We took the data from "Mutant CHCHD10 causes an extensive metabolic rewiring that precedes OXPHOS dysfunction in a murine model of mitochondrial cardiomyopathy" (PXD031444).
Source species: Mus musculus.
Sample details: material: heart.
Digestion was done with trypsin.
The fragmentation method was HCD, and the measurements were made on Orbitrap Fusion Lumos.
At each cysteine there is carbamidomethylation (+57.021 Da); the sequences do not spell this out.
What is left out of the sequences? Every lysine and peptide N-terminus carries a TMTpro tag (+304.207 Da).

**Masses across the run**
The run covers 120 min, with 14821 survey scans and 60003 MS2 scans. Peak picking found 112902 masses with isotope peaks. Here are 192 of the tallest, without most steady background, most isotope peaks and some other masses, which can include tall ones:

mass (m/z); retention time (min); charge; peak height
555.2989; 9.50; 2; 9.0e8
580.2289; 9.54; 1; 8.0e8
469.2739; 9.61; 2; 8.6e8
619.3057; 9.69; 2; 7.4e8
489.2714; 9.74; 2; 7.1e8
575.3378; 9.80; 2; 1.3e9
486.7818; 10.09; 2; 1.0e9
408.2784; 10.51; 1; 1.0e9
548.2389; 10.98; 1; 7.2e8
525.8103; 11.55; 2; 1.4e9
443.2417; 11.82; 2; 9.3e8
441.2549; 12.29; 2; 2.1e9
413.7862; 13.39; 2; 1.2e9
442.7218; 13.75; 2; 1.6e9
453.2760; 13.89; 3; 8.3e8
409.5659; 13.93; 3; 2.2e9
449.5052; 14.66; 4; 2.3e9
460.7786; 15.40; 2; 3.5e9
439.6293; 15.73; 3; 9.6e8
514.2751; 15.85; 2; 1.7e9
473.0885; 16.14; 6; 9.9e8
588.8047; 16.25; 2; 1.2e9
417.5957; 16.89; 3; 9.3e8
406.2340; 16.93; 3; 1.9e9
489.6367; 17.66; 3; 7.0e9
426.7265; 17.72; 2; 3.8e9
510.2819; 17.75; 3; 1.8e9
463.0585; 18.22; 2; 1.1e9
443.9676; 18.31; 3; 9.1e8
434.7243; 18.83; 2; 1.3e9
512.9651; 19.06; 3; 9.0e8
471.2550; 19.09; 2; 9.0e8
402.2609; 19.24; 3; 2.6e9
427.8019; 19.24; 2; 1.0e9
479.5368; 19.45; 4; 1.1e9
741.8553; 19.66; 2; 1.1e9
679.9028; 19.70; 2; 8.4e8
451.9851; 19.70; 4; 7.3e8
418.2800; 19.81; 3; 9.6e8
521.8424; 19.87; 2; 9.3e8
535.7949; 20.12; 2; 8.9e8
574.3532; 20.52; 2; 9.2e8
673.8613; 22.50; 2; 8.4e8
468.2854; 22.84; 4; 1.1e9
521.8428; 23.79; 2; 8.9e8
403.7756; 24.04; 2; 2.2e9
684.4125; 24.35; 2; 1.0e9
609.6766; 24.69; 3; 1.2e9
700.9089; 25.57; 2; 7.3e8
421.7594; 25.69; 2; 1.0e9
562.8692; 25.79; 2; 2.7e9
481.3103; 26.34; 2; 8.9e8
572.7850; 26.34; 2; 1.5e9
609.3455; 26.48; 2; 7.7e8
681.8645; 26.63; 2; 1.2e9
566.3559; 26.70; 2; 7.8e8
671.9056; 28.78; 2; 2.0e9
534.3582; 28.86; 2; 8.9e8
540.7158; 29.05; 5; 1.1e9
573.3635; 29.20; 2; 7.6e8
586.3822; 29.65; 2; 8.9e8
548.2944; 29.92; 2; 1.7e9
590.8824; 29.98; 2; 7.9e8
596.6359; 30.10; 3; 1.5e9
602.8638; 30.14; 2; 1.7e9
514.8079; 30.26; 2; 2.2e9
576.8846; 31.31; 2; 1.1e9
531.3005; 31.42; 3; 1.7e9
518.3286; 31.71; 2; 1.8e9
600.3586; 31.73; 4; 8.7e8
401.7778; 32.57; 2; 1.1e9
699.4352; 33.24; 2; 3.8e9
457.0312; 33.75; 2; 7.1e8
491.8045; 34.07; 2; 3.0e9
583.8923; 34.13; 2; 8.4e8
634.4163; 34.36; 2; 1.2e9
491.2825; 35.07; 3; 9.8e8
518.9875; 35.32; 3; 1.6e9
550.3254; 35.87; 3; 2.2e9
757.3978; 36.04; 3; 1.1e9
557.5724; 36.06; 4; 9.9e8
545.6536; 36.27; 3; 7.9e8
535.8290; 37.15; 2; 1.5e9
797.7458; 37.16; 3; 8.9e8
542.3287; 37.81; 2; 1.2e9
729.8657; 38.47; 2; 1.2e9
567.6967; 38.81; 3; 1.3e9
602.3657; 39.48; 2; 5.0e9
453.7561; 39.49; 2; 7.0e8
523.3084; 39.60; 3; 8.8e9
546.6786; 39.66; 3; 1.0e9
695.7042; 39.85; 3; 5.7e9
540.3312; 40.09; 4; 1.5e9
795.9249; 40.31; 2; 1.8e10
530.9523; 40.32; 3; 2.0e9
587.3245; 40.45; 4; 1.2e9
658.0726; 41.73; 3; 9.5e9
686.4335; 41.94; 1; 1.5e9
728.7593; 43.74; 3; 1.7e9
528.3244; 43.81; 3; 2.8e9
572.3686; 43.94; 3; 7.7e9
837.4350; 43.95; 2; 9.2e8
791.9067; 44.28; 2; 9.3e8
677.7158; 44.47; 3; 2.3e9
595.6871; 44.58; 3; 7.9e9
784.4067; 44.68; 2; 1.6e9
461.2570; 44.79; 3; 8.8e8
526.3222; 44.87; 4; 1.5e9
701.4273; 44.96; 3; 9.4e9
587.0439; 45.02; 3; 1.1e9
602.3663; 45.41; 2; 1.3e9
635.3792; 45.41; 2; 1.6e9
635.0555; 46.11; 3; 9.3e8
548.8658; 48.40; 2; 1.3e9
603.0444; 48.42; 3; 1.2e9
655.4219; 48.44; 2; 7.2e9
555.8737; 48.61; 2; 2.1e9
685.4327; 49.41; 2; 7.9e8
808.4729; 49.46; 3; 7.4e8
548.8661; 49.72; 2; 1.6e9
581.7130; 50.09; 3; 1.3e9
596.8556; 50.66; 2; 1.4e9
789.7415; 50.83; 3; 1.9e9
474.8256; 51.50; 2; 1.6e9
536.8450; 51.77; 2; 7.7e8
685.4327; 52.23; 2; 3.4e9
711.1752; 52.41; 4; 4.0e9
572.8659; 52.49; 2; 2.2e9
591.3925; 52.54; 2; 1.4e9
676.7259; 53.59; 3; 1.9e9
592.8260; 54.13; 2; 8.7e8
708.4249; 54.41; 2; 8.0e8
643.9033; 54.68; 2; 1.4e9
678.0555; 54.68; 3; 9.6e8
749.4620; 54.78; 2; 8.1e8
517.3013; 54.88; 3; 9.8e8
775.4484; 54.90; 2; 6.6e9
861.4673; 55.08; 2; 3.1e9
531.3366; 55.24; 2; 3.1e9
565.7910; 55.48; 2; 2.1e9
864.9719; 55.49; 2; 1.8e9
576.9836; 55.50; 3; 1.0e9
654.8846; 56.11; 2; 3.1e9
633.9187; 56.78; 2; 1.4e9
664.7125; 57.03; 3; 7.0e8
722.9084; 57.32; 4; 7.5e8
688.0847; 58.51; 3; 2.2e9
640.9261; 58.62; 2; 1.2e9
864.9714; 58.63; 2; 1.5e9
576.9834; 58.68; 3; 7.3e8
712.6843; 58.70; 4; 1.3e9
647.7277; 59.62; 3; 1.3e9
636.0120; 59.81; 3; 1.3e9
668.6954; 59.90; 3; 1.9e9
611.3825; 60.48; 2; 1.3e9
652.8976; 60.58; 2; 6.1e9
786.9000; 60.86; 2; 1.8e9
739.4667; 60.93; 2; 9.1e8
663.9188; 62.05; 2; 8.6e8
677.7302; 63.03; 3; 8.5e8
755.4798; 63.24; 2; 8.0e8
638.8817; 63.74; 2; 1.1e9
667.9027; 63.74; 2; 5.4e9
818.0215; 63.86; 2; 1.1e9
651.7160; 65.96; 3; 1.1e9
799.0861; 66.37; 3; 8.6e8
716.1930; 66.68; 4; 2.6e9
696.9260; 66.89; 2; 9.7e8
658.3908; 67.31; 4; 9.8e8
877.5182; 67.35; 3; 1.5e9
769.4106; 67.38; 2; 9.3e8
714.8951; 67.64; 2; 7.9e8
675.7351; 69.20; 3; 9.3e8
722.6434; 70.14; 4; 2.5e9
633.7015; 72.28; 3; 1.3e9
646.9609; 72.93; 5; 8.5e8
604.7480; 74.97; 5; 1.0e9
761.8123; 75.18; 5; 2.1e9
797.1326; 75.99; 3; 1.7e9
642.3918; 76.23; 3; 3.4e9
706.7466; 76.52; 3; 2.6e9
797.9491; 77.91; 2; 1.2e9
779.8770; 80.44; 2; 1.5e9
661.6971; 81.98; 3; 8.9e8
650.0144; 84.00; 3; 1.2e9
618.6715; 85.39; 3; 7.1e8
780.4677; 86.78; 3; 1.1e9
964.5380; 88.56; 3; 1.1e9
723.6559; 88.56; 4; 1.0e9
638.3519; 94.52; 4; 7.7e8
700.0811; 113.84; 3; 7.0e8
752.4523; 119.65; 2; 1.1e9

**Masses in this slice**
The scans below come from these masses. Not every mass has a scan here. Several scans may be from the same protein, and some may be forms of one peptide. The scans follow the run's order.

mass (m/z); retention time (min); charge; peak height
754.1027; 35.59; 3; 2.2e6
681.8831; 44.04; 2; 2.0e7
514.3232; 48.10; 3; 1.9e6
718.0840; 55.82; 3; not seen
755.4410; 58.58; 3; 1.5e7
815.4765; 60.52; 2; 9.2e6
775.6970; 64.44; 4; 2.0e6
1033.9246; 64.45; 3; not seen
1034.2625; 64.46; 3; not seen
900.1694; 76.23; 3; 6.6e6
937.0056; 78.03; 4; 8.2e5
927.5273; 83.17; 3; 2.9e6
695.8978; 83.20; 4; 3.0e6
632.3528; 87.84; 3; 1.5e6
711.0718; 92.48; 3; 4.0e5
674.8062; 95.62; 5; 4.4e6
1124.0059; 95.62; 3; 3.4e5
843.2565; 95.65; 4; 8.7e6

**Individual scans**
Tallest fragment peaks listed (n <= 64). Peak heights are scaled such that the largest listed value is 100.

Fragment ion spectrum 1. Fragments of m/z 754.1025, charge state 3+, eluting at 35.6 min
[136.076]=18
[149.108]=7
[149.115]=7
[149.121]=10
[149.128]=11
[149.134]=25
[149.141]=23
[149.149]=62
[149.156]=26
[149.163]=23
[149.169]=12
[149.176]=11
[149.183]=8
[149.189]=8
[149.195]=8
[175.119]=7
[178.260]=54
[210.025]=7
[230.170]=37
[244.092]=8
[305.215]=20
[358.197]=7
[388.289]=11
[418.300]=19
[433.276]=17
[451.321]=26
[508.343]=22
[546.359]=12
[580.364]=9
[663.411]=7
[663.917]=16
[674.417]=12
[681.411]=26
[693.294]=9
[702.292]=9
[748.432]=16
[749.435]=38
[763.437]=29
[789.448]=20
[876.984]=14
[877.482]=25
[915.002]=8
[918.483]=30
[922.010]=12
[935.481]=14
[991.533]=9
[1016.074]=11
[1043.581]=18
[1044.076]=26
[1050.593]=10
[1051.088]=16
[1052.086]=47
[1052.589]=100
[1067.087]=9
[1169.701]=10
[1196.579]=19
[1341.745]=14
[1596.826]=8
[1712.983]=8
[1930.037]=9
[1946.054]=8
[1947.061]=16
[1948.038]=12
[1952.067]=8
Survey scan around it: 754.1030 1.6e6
Fragment annotation: 451.321 y1 +K | 508.343 y2 +G | 663.411 y6++ | 749.435 y8++ +GD | 922.010 y11++ +MVD | 418.300 b1 +L | 763.437 b4 +MVD | 935.481 b6 +GD | 876.984 b10++ | 748.432 precursor-NH3+++ | 305.215 whole tag | 877.482 b10++ isotope
Best hit: LMVDGDRNKDGK
Confidence in the match: very strong
Alternatives: none close
Protein: Plastin-3 (Pls3, Q99K51)

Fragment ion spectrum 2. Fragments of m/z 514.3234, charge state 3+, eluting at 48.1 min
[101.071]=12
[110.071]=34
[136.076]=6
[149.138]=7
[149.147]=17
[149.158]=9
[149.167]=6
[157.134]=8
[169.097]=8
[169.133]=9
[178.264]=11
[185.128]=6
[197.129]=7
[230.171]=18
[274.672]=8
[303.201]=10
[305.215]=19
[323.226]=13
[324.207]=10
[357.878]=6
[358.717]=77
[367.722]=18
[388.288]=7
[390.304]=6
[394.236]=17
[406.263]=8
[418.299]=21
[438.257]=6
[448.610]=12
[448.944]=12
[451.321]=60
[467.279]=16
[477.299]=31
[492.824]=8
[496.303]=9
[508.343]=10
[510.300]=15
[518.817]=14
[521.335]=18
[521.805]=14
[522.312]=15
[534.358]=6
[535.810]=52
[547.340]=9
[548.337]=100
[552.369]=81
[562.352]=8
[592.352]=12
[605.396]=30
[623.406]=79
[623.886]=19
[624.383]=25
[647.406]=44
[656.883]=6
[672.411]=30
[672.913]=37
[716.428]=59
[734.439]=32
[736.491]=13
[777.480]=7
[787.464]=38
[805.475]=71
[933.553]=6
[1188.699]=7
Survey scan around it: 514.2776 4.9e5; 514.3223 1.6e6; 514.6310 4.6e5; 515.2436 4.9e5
Fragment annotation: 451.321 y1 +K | 552.369 y2 +T | 623.406 y3 +A | 736.491 y4 +I | 406.263 b1 +T | 477.299 b2 +A | 548.337 b3 +A | 647.406 b4 +V | 734.439 b5 +S | 805.475 b6 +A | 534.358 y2-H2O | 605.396 y3-H2O | 303.201 y3-H2O++ | 716.428 b5-H2O | 787.464 b6-H2O | 777.480 a6 | 157.134 int. AI-CO | 185.128 int. AI | 305.215 whole tag
Best hit: TAAVSAIATK
Confidence in the match: very strong
Alternatives: none close
Protein: Ketimine reductase mu-crystallin (Crym, O54983)

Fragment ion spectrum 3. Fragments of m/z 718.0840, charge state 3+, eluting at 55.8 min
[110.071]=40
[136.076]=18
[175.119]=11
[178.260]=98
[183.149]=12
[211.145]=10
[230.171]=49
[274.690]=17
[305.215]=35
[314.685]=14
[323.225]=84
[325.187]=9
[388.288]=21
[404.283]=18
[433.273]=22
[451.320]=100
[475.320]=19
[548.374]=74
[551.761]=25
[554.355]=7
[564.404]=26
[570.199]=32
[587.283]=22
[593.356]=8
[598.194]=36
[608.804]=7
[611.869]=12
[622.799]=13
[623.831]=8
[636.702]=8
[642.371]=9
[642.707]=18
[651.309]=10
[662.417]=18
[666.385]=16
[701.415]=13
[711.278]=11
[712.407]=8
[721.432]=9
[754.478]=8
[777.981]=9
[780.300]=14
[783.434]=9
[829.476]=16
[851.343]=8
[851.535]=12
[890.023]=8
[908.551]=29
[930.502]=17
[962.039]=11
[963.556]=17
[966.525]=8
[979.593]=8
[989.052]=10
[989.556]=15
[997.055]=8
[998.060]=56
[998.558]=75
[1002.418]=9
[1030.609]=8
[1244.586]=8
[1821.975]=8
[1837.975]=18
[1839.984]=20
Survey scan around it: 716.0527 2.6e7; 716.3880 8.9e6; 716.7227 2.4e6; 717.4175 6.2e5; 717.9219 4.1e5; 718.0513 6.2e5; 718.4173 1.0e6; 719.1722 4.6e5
Fragment annotation: 451.320 y1 +K | 783.434 y4 +NSM | 930.502 y5 +F | 433.273 b1 +Q | 554.355 b4++ +LEK | 611.869 b5++ +D | 712.407 precursor-NH3+++ | 305.215 whole tag
Best hit: QLEKDFNSMK
Confidence in the match: strong
Alternatives: none close
Protein: Large ribosomal subunit protein uL3 (Rpl3, P27659)

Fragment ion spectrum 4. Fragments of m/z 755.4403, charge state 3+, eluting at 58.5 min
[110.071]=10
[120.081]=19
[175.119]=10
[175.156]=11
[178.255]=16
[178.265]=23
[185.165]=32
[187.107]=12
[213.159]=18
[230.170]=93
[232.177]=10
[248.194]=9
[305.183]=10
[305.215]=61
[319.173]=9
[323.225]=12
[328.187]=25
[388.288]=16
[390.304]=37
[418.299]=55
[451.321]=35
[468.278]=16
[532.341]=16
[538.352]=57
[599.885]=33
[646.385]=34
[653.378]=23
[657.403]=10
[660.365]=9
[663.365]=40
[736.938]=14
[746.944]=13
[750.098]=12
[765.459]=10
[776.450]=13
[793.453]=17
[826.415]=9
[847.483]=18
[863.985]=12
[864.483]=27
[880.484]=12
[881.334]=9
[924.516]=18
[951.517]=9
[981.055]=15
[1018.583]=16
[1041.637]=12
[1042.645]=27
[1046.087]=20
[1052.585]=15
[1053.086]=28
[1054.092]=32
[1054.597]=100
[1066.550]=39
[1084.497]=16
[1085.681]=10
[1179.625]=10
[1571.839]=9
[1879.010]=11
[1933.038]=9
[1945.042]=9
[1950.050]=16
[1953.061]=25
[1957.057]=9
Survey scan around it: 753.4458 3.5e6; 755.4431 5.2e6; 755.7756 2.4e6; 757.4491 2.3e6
Fragment annotation: 451.321 y1 +K | 538.352 y2 +S | 653.378 y3 +D | 1085.681 y4 +K | 599.885 y5++ +I | 657.403 y6++ +D | 418.299 b1 +I | 532.341 b2 +N | 646.385 b3 +N | 793.453 b4 +F | 880.484 b5 +S | 951.517 b6 +A | 1066.550 b7 +D | 1179.625 b8 +I | 863.985 b10++ +KD | 390.304 a1 | 765.459 a4 | 776.450 int. DIKD | 120.081 F immonium | 305.215 whole tag
Best hit: INNFSADIKDSK
Confidence in the match: very strong
Alternatives: none close
Protein: Plastin-3 (Pls3, Q99K51)

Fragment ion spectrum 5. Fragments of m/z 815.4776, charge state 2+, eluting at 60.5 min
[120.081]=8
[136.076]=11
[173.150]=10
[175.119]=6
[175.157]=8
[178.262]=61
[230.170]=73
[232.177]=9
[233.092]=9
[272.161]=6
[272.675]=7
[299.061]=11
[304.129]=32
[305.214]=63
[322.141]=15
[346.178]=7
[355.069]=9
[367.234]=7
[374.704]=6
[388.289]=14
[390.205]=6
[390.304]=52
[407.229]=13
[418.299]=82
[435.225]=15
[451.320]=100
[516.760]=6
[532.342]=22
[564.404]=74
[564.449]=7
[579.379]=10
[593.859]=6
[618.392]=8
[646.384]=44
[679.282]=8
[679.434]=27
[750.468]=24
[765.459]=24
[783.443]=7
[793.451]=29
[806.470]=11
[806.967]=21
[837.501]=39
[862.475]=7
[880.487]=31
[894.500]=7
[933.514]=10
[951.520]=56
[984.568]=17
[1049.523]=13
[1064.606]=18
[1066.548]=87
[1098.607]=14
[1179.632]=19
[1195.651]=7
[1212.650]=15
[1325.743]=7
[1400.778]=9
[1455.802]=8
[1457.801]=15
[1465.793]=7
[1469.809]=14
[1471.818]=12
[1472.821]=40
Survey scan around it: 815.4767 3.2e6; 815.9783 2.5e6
Against scan 4, this peptide measures about 634.36 Da lighter. Shared peaks include scan 4's b2, b3, b4, b5, b6, b7, b8 and y1.
Fragment annotation: 451.320 y1 +K | 564.404 y2 +I | 679.434 y3 +D | 750.468 y4 +A | 837.501 y5 +S | 984.568 y6 +F | 1098.607 y7 +N | 1212.650 y8 +N | 418.299 b1 +I | 532.342 b2 +N | 646.384 b3 +N | 793.451 b4 +F | 880.487 b5 +S | 951.520 b6 +A | 1066.548 b7 +D | 1179.632 b8 +I | 862.475 b5-H2O | 933.514 b6-H2O | 1049.523 b7-NH3 | 390.304 a1 | 618.392 a3 | 765.459 a4 | 806.470 precursor-H2O++ | 806.967 precursor-NH3++ | 120.081 F immonium | 305.214 whole tag
Best hit: INNFSADIK
Confidence in the match: very strong
Alternatives: none close
Protein: Plastin-3 (Pls3, Q99K51)

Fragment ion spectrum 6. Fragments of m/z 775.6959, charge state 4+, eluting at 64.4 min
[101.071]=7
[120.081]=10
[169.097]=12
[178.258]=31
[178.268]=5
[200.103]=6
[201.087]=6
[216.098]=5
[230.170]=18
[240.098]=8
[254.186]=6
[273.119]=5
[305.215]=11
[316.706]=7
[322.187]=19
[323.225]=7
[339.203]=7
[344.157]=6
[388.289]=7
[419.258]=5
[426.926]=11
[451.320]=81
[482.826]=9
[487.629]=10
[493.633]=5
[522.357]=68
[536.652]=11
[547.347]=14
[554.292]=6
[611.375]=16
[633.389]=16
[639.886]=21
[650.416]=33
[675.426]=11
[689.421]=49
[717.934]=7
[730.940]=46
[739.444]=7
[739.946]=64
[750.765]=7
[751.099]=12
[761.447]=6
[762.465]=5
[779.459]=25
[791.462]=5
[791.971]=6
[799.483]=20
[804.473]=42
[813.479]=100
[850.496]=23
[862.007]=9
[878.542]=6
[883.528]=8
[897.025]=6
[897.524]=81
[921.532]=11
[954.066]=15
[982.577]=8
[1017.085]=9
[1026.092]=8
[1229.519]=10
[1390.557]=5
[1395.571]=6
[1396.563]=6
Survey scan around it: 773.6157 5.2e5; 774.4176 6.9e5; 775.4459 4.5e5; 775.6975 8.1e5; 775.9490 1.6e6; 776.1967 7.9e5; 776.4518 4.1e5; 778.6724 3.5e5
Fragment annotation: 451.320 y1 +K | 522.357 y2 +A | 650.416 y3 +Q | 779.459 y4 +E | 850.496 y5 +A | 921.532 y6 +A | 419.258 b1 +N | 482.826 b3++ +LK | 547.347 b4++ +E | 611.375 b5++ +Q | 639.886 b6++ +G | 689.421 b7++ +V | 739.946 b8++ +T | 813.479 b9++ +F | 862.007 b10++ +P | 897.524 b11++ +A | 954.066 b12++ +I | 982.577 b13++ +G | 1026.092 b14++ +S | 633.389 y3-NH3 | 761.447 y4-H2O | 730.940 b8-H2O++ | 804.473 b9-H2O++ | 1017.085 b14-H2O++ | 169.097 int. PA | 200.103 int. QA | 201.087 int. AE | 216.098 int. SQ | 273.119 int. GSQ | 339.203 int. PAIG | 344.157 int. GSQA | 554.292 int. PAIGSQ | 101.071 Q immonium | 120.081 F immonium | 305.215 whole tag
Best hit: NLKEQGVTFPAIGSQAAEQAK
Confidence in the match: very strong
Alternatives: none close
Protein: Signal transducing adapter molecule 1 (Stam, P70297)

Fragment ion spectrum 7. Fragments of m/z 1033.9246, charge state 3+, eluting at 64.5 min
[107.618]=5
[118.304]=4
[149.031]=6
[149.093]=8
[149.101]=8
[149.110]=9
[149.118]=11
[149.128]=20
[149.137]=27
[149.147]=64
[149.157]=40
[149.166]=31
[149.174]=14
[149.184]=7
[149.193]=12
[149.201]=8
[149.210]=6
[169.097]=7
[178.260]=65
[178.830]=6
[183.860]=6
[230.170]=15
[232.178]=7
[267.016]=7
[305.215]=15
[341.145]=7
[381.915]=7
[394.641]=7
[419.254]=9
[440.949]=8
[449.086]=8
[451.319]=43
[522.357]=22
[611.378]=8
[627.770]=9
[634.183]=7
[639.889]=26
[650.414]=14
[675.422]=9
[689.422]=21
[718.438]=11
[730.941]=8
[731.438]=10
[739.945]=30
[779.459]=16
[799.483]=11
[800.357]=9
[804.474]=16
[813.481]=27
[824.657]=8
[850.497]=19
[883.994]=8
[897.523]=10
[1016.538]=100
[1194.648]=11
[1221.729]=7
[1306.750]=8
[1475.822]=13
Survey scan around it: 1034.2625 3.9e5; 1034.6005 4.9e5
Same neutral mass as scan 6, in a different charge state and at about the same time. Shared peaks include that scan's b8++, b9++, b11++, y1, y2, y3, y4 and y5.
Fragment annotation: 451.319 y1 +K | 522.357 y2 +A | 650.414 y3 +Q | 779.459 y4 +E | 850.497 y5 +A | 419.254 b1 +N | 1221.729 b5 | 611.378 b5++ | 639.889 b6++ +G | 689.422 b7++ +V | 739.945 b8++ +T | 813.481 b9++ +F | 897.523 b11++ +PA | 730.941 b8-H2O++ | 731.438 b8-NH3++ | 804.474 b9-H2O++ | 305.215 whole tag
Best hit: NLKEQGVTFPAIGSQAAEQAK
Confidence in the match: very strong
Alternatives: none close
Protein: Signal transducing adapter molecule 1 (Stam, P70297)

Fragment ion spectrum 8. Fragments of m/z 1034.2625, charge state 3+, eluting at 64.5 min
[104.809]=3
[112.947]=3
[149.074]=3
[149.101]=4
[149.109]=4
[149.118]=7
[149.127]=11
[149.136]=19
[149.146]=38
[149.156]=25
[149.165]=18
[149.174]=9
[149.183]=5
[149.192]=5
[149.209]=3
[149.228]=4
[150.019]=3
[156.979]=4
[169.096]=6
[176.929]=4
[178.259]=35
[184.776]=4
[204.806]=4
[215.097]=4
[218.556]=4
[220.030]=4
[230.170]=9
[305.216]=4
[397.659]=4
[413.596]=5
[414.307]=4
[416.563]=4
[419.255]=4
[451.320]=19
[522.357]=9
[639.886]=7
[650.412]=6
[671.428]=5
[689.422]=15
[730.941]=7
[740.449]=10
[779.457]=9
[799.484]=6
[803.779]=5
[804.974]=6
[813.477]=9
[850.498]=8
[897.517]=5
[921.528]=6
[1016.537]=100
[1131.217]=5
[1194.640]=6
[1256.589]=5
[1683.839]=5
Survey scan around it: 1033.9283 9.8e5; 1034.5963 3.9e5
Fragment annotation: 451.320 y1 +K | 522.357 y2 +A | 650.412 y3 +Q | 779.457 y4 +E | 850.498 y5 +A | 921.528 y6 +A | 419.255 b1 +N | 639.886 b6++ | 689.422 b7++ +V | 813.477 b9++ +TF | 897.517 b11++ +PA | 730.941 b8-H2O++ | 804.974 b9-NH3++ | 305.216 whole tag
Best hit: NLKEQGVTFPAIGSQAAEQAK selected as M+1
Confidence in the match: strong
Alternatives: none close
Protein: Signal transducing adapter molecule 1 (Stam, P70297)

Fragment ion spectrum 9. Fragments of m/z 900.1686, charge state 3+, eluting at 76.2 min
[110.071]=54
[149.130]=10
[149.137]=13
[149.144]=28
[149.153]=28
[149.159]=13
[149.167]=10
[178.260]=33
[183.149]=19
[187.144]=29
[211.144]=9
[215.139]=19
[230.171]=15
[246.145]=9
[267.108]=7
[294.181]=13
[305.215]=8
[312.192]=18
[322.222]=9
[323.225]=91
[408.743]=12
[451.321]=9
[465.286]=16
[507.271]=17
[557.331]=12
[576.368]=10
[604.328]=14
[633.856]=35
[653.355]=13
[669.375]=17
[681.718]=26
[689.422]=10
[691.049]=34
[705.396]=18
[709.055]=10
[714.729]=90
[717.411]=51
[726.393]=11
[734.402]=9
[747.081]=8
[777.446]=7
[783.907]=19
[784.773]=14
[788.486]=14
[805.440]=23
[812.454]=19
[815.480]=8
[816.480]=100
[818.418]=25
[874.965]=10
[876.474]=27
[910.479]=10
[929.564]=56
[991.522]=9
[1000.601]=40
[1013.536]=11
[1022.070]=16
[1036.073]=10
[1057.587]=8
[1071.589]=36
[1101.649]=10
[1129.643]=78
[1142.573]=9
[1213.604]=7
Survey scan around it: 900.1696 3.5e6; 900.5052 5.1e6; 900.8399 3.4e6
Fragment annotation: no assignments
Best hit: no peptide assigned

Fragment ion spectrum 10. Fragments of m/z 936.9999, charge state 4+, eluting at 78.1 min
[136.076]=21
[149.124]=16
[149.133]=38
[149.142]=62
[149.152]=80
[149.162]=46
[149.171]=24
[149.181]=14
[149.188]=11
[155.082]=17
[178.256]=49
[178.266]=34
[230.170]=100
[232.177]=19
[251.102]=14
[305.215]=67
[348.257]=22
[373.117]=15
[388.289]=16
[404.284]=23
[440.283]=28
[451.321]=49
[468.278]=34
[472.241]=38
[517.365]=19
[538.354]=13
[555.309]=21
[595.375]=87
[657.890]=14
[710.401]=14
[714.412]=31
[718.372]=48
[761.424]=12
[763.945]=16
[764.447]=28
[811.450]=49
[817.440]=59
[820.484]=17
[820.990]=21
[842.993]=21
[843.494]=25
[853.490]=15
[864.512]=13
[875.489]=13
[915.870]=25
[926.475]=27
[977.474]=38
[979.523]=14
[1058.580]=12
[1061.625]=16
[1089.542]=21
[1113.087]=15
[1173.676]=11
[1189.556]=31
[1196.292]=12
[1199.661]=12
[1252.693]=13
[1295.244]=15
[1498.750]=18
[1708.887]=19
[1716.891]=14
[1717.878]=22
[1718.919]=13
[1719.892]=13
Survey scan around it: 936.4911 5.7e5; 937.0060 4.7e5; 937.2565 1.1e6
Fragment annotation: 451.321 y1 +K | 538.354 y2 +S | 595.375 y3 +G | 710.401 y4 +D | 811.450 y5 +T | 926.475 y6 +D | 1089.542 y7 +Y | 761.424 y8++ +K | 468.278 b1 +Y | 555.309 b2 +S | 718.372 b3 +Y | 817.440 b4 +V | 977.474 b5 +C | 1189.556 b7 +PD | 440.283 a1 | 373.117 int. CPD | 136.076 Y immonium | 305.215 whole tag
Best hit: YSYVCPDLVKEFNKYDTDGSK
Confidence in the match: strong
Alternatives: none close
Protein: Actin-related protein 3 (Actr3, Q99JY9)

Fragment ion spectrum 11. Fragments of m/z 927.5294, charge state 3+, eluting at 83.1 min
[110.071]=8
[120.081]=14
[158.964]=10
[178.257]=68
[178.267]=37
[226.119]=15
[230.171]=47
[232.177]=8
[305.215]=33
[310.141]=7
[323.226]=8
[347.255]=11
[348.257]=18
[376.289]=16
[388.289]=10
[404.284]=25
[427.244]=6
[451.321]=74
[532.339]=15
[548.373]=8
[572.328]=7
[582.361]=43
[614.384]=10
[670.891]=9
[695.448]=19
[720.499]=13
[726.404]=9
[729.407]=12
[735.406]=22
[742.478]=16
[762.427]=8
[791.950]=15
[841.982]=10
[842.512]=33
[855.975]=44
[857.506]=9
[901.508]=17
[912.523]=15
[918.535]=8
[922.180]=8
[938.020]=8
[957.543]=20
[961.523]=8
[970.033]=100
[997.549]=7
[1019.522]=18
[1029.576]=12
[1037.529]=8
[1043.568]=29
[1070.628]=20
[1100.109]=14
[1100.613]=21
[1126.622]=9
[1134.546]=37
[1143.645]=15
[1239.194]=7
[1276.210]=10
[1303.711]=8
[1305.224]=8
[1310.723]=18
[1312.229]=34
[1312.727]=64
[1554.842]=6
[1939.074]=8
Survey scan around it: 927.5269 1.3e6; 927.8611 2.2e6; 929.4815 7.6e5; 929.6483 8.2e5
Fragment annotation: 451.321 y1 +K | 582.361 y2 +M | 695.448 y3 +L | 842.512 y4 +F | 957.543 y5 +D | 1070.628 y6 +L | 404.284 b1 +V | 532.339 b2 +Q | 762.427 b4 +TE | 918.535 b5 +R | 1143.645 b7 +PQ | 572.328 b7++ | 735.406 b10++ +PQT | 791.950 b11++ +L | 855.975 b12++ +Q | 912.523 b13++ +L | 1939.074 b14 +D | 970.033 b14++ | 1043.568 b15++ +F | 1100.109 b16++ +L | 901.508 b5-NH3 | 1126.622 b7-NH3 | 726.404 b10-H2O++ | 961.523 b14-NH3++ | 376.289 a1 | 226.119 int. PQ | 120.081 F immonium | 305.215 whole tag | 1100.613 b16++ isotope
Best hit: VQTERPQPQTLQLDFLMK
Confidence in the match: very strong
Alternatives: none close
Protein: Dynactin subunit 6 (Dctn6, Q9WUB4)

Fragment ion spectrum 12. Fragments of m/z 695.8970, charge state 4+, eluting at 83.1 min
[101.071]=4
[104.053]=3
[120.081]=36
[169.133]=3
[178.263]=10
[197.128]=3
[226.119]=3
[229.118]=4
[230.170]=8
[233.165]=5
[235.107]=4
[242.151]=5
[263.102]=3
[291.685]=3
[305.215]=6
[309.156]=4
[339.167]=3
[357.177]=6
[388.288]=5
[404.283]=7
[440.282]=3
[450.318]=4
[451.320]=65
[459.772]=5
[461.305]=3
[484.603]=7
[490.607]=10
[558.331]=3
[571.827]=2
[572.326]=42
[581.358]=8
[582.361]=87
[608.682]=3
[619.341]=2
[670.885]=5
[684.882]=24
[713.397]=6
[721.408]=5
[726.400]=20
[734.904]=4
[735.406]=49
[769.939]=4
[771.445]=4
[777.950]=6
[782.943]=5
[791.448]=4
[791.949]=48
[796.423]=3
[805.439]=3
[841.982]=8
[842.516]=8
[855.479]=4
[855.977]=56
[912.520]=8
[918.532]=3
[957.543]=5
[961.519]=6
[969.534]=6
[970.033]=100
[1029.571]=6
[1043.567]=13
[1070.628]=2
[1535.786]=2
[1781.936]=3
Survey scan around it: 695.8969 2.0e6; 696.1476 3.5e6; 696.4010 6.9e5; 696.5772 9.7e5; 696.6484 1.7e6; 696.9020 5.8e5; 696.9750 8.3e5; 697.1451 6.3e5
The same neutral mass as scan 11, at another charge and at about the same time. The peaks in common include that scan's b13++, b14++, b15++, y1, y2, y4, y5 and y6.
Fragment annotation: 451.320 y1 +K | 582.361 y2 +M | 291.685 y2++ | 842.516 y4 +FL | 957.543 y5 +D | 1070.628 y6 +L | 404.283 b1 +V | 918.532 b5 | 459.772 b5++ | 572.326 b7++ +PQ | 684.882 b9++ +PQ | 735.406 b10++ +T | 791.949 b11++ +L | 855.977 b12++ +Q | 912.520 b13++ +L | 970.033 b14++ +D | 1043.567 b15++ +F | 726.400 b10-H2O++ | 782.943 b11-H2O++ | 961.519 b14-NH3++ | 226.119 int. PQ | 229.118 int. LD | 235.107 int. DF-CO | 242.151 int. LQ | 263.102 int. DF | 357.177 int. QLD | 101.071 Q immonium | 104.053 M immonium | 120.081 F immonium | 305.215 whole tag
Best hit: VQTERPQPQTLQLDFLMK
Confidence in the match: very strong
Alternatives: none close
Protein: Dynactin subunit 6 (Dctn6, Q9WUB4)

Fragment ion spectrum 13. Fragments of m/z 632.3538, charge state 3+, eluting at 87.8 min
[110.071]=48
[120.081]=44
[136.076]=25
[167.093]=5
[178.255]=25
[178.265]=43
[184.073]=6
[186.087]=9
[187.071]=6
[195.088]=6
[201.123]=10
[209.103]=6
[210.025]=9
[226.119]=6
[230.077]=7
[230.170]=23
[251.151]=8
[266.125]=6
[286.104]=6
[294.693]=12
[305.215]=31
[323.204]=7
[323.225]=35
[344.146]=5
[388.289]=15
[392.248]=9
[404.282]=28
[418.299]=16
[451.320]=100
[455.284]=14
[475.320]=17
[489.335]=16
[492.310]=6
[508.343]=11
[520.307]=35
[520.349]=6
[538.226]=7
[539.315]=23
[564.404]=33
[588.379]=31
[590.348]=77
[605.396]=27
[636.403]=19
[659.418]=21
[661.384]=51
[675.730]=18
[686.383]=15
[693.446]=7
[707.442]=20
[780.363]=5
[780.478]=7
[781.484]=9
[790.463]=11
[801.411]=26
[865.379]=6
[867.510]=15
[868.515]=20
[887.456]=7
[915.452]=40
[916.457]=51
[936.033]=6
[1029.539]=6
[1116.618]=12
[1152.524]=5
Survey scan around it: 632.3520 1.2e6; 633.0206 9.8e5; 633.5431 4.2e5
Fragment annotation: 451.320 y1 +K | 564.404 y2 +L | 693.446 y3 +E | 780.478 y4 +S | 867.510 y5 +S | 392.248 b1 +S | 539.315 b2 +F | 686.383 b3 +F | 801.411 b4 +D | 915.452 b5 +N | 887.456 a5 | 120.081 F immonium | 305.215 whole tag
Best hit: SFFDNISSELK
Confidence in the match: very strong
Alternatives: none close
Protein: Protein LSM14 homolog B (Lsm14b, Q8CGC4)

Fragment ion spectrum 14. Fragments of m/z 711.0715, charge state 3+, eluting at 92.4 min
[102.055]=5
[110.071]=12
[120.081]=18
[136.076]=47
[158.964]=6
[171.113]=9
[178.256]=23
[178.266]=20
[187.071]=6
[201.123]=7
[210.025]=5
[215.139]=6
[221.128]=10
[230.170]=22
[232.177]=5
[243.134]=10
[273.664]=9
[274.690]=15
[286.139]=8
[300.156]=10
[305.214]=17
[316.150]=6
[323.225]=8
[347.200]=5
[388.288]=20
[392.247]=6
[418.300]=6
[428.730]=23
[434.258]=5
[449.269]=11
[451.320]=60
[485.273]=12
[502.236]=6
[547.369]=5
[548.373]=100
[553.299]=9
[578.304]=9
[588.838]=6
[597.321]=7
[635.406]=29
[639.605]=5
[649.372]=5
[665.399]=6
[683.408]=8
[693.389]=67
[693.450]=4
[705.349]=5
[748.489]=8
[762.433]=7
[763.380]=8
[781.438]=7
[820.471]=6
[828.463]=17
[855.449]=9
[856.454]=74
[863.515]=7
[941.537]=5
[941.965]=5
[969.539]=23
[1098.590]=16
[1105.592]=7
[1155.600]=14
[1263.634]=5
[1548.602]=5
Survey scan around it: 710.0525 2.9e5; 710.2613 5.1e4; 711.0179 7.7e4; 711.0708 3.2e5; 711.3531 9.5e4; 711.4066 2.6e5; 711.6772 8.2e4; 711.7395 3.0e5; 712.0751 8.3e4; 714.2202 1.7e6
Fragment annotation: 451.320 y1 +K | 548.373 y2 +P | 274.690 y2++ | 635.406 y3 +S | 748.489 y4 +L | 863.515 y5 +D | 392.247 b1 +S | 449.269 b2 +G | 693.389 b4 +PF | 856.454 b5 +Y | 969.539 b6 +L | 1155.600 b8 +EG | 665.399 a4 | 828.463 a5 | 941.537 a6 | 171.113 int. GL | 187.071 int. EG | 201.123 int. LS | 215.139 int. LE-CO | 243.134 int. LE | 286.139 int. GLD | 300.156 int. LEG | 316.150 int. DLS | 102.055 E immonium | 120.081 F immonium | 136.076 Y immonium | 305.214 whole tag
Best hit: SGPFYLEGLDLSPK
Confidence in the match: very strong
Alternatives: none close
Protein: Atrial natriuretic peptide receptor 2 (Npr2, Q6VVW5)

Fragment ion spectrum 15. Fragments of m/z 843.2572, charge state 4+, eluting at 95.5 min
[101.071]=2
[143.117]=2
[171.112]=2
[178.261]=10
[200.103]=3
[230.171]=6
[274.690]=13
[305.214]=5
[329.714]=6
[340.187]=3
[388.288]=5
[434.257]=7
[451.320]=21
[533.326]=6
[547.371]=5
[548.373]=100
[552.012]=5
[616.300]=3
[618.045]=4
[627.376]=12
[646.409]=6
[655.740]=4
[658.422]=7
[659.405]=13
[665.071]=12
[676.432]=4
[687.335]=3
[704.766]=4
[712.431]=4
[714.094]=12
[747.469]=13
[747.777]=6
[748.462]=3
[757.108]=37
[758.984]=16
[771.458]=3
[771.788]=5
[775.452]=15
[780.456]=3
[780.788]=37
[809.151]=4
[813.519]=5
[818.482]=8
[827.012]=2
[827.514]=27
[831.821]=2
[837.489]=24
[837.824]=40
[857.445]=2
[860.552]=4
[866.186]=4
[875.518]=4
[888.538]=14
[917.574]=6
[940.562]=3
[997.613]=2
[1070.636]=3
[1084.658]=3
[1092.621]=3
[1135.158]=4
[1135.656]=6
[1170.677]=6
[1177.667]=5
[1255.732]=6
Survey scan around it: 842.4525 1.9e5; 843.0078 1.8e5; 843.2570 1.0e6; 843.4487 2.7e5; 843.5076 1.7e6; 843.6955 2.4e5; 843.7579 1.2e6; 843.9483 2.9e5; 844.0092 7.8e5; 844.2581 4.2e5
Fragment annotation: 451.320 y1 +K | 548.373 y2 +P | 274.690 y2++ | 676.432 y3 +Q | 747.469 y4 +A | 860.552 y5 +I | 917.574 y6 +G | 434.257 b1 +E | 533.326 b2 +V | 646.409 b3 +I | 775.452 b4 +E | 888.538 b5 +L | 1084.658 b7 +PV | 758.984 b8++ +K | 827.514 b9++ +H | 552.012 b9+++ | 940.562 b11++ +PE | 627.376 b11+++ | 665.071 b12+++ +L | 1070.636 b13++ +F | 714.094 b13+++ | 1135.158 b14++ +E | 757.108 b14+++ | 1170.677 b15++ +A | 780.788 b15+++ | 818.482 b16+++ +L | 1255.732 b17++ +G | 837.489 b17+++ | 658.422 y3-H2O | 659.405 y3-NH3 | 143.117 int. LG-CO | 171.112 int. LG | 200.103 int. AQ | 340.187 int. ELP | 616.300 int. PELFE | 687.335 int. PELFEA | 101.071 Q immonium | 305.214 whole tag | 837.824 b17+++ isotope | 1135.656 b14++ isotope
Best hit: EVIELPVKHPELFEALGIAQPK
Confidence in the match: very strong
Alternatives: none close
Protein: 26S proteasome regulatory subunit 8 (Psmc5, P62196)

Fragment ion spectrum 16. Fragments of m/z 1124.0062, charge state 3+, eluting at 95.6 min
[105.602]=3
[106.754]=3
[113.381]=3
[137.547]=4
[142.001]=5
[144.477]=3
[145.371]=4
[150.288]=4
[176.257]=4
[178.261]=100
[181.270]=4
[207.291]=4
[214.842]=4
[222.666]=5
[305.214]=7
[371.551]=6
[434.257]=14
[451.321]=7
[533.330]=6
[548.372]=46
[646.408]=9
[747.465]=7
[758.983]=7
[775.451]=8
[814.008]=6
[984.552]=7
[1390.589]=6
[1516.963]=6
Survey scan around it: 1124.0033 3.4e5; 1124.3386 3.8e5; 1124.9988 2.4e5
Same neutral mass as scan 15, at another charge and at about the same time. Recurring here: that scan's b1, b2, b3, b4, b8++, y1, y2 and y4.
Fragment annotation: 451.321 y1 +K | 548.372 y2 +P | 747.465 y4 +AQ | 434.257 b1 +E | 533.330 b2 +V | 646.408 b3 +I | 775.451 b4 +E | 1516.963 b8 | 758.983 b8++ | 305.214 whole tag
Best hit: EVIELPVKHPELFEALGIAQPK
Confidence in the match: strong
Alternatives: none close
Protein: 26S proteasome regulatory subunit 8 (Psmc5, P62196)

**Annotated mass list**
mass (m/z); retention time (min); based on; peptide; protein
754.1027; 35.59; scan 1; LMVDGDRNKDGK; Pls3
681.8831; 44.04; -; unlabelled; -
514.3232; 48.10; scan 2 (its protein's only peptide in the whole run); TAAVSAIATK; Crym (rests on one peptide)
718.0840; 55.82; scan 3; QLEKDFNSMK; Rpl3
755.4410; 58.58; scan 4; INNFSADIKDSK; Pls3
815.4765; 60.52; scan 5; INNFSADIK; Pls3
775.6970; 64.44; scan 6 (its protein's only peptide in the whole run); NLKEQGVTFPAIGSQAAEQAK; Stam (rests on one peptide)
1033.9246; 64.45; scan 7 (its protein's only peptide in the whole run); NLKEQGVTFPAIGSQAAEQAK; Stam (rests on one peptide)
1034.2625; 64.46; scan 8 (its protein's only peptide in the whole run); NLKEQGVTFPAIGSQAAEQAK selected as M+1; Stam (rests on one peptide)
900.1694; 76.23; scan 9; unlabelled; -
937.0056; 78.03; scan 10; YSYVCPDLVKEFNKYDTDGSK; Actr3
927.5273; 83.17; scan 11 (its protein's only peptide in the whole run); VQTERPQPQTLQLDFLMK; Dctn6 (rests on one peptide)
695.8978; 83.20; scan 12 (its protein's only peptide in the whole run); VQTERPQPQTLQLDFLMK; Dctn6 (rests on one peptide)
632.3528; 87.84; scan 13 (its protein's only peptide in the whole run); SFFDNISSELK; Lsm14b (rests on one peptide)
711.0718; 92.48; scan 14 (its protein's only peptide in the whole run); SGPFYLEGLDLSPK; Npr2 (rests on one peptide)
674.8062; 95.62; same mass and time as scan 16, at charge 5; EVIELPVKHPELFEALGIAQPK; Psmc5
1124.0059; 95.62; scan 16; EVIELPVKHPELFEALGIAQPK; Psmc5
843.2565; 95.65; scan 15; EVIELPVKHPELFEALGIAQPK; Psmc5

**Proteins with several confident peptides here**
- Scans 1, 4 and 5: 3 peptides of Plastin-3 (Pls3, Q99K51). These scans cover residues 60-71 and 289-300 of its 630 residues.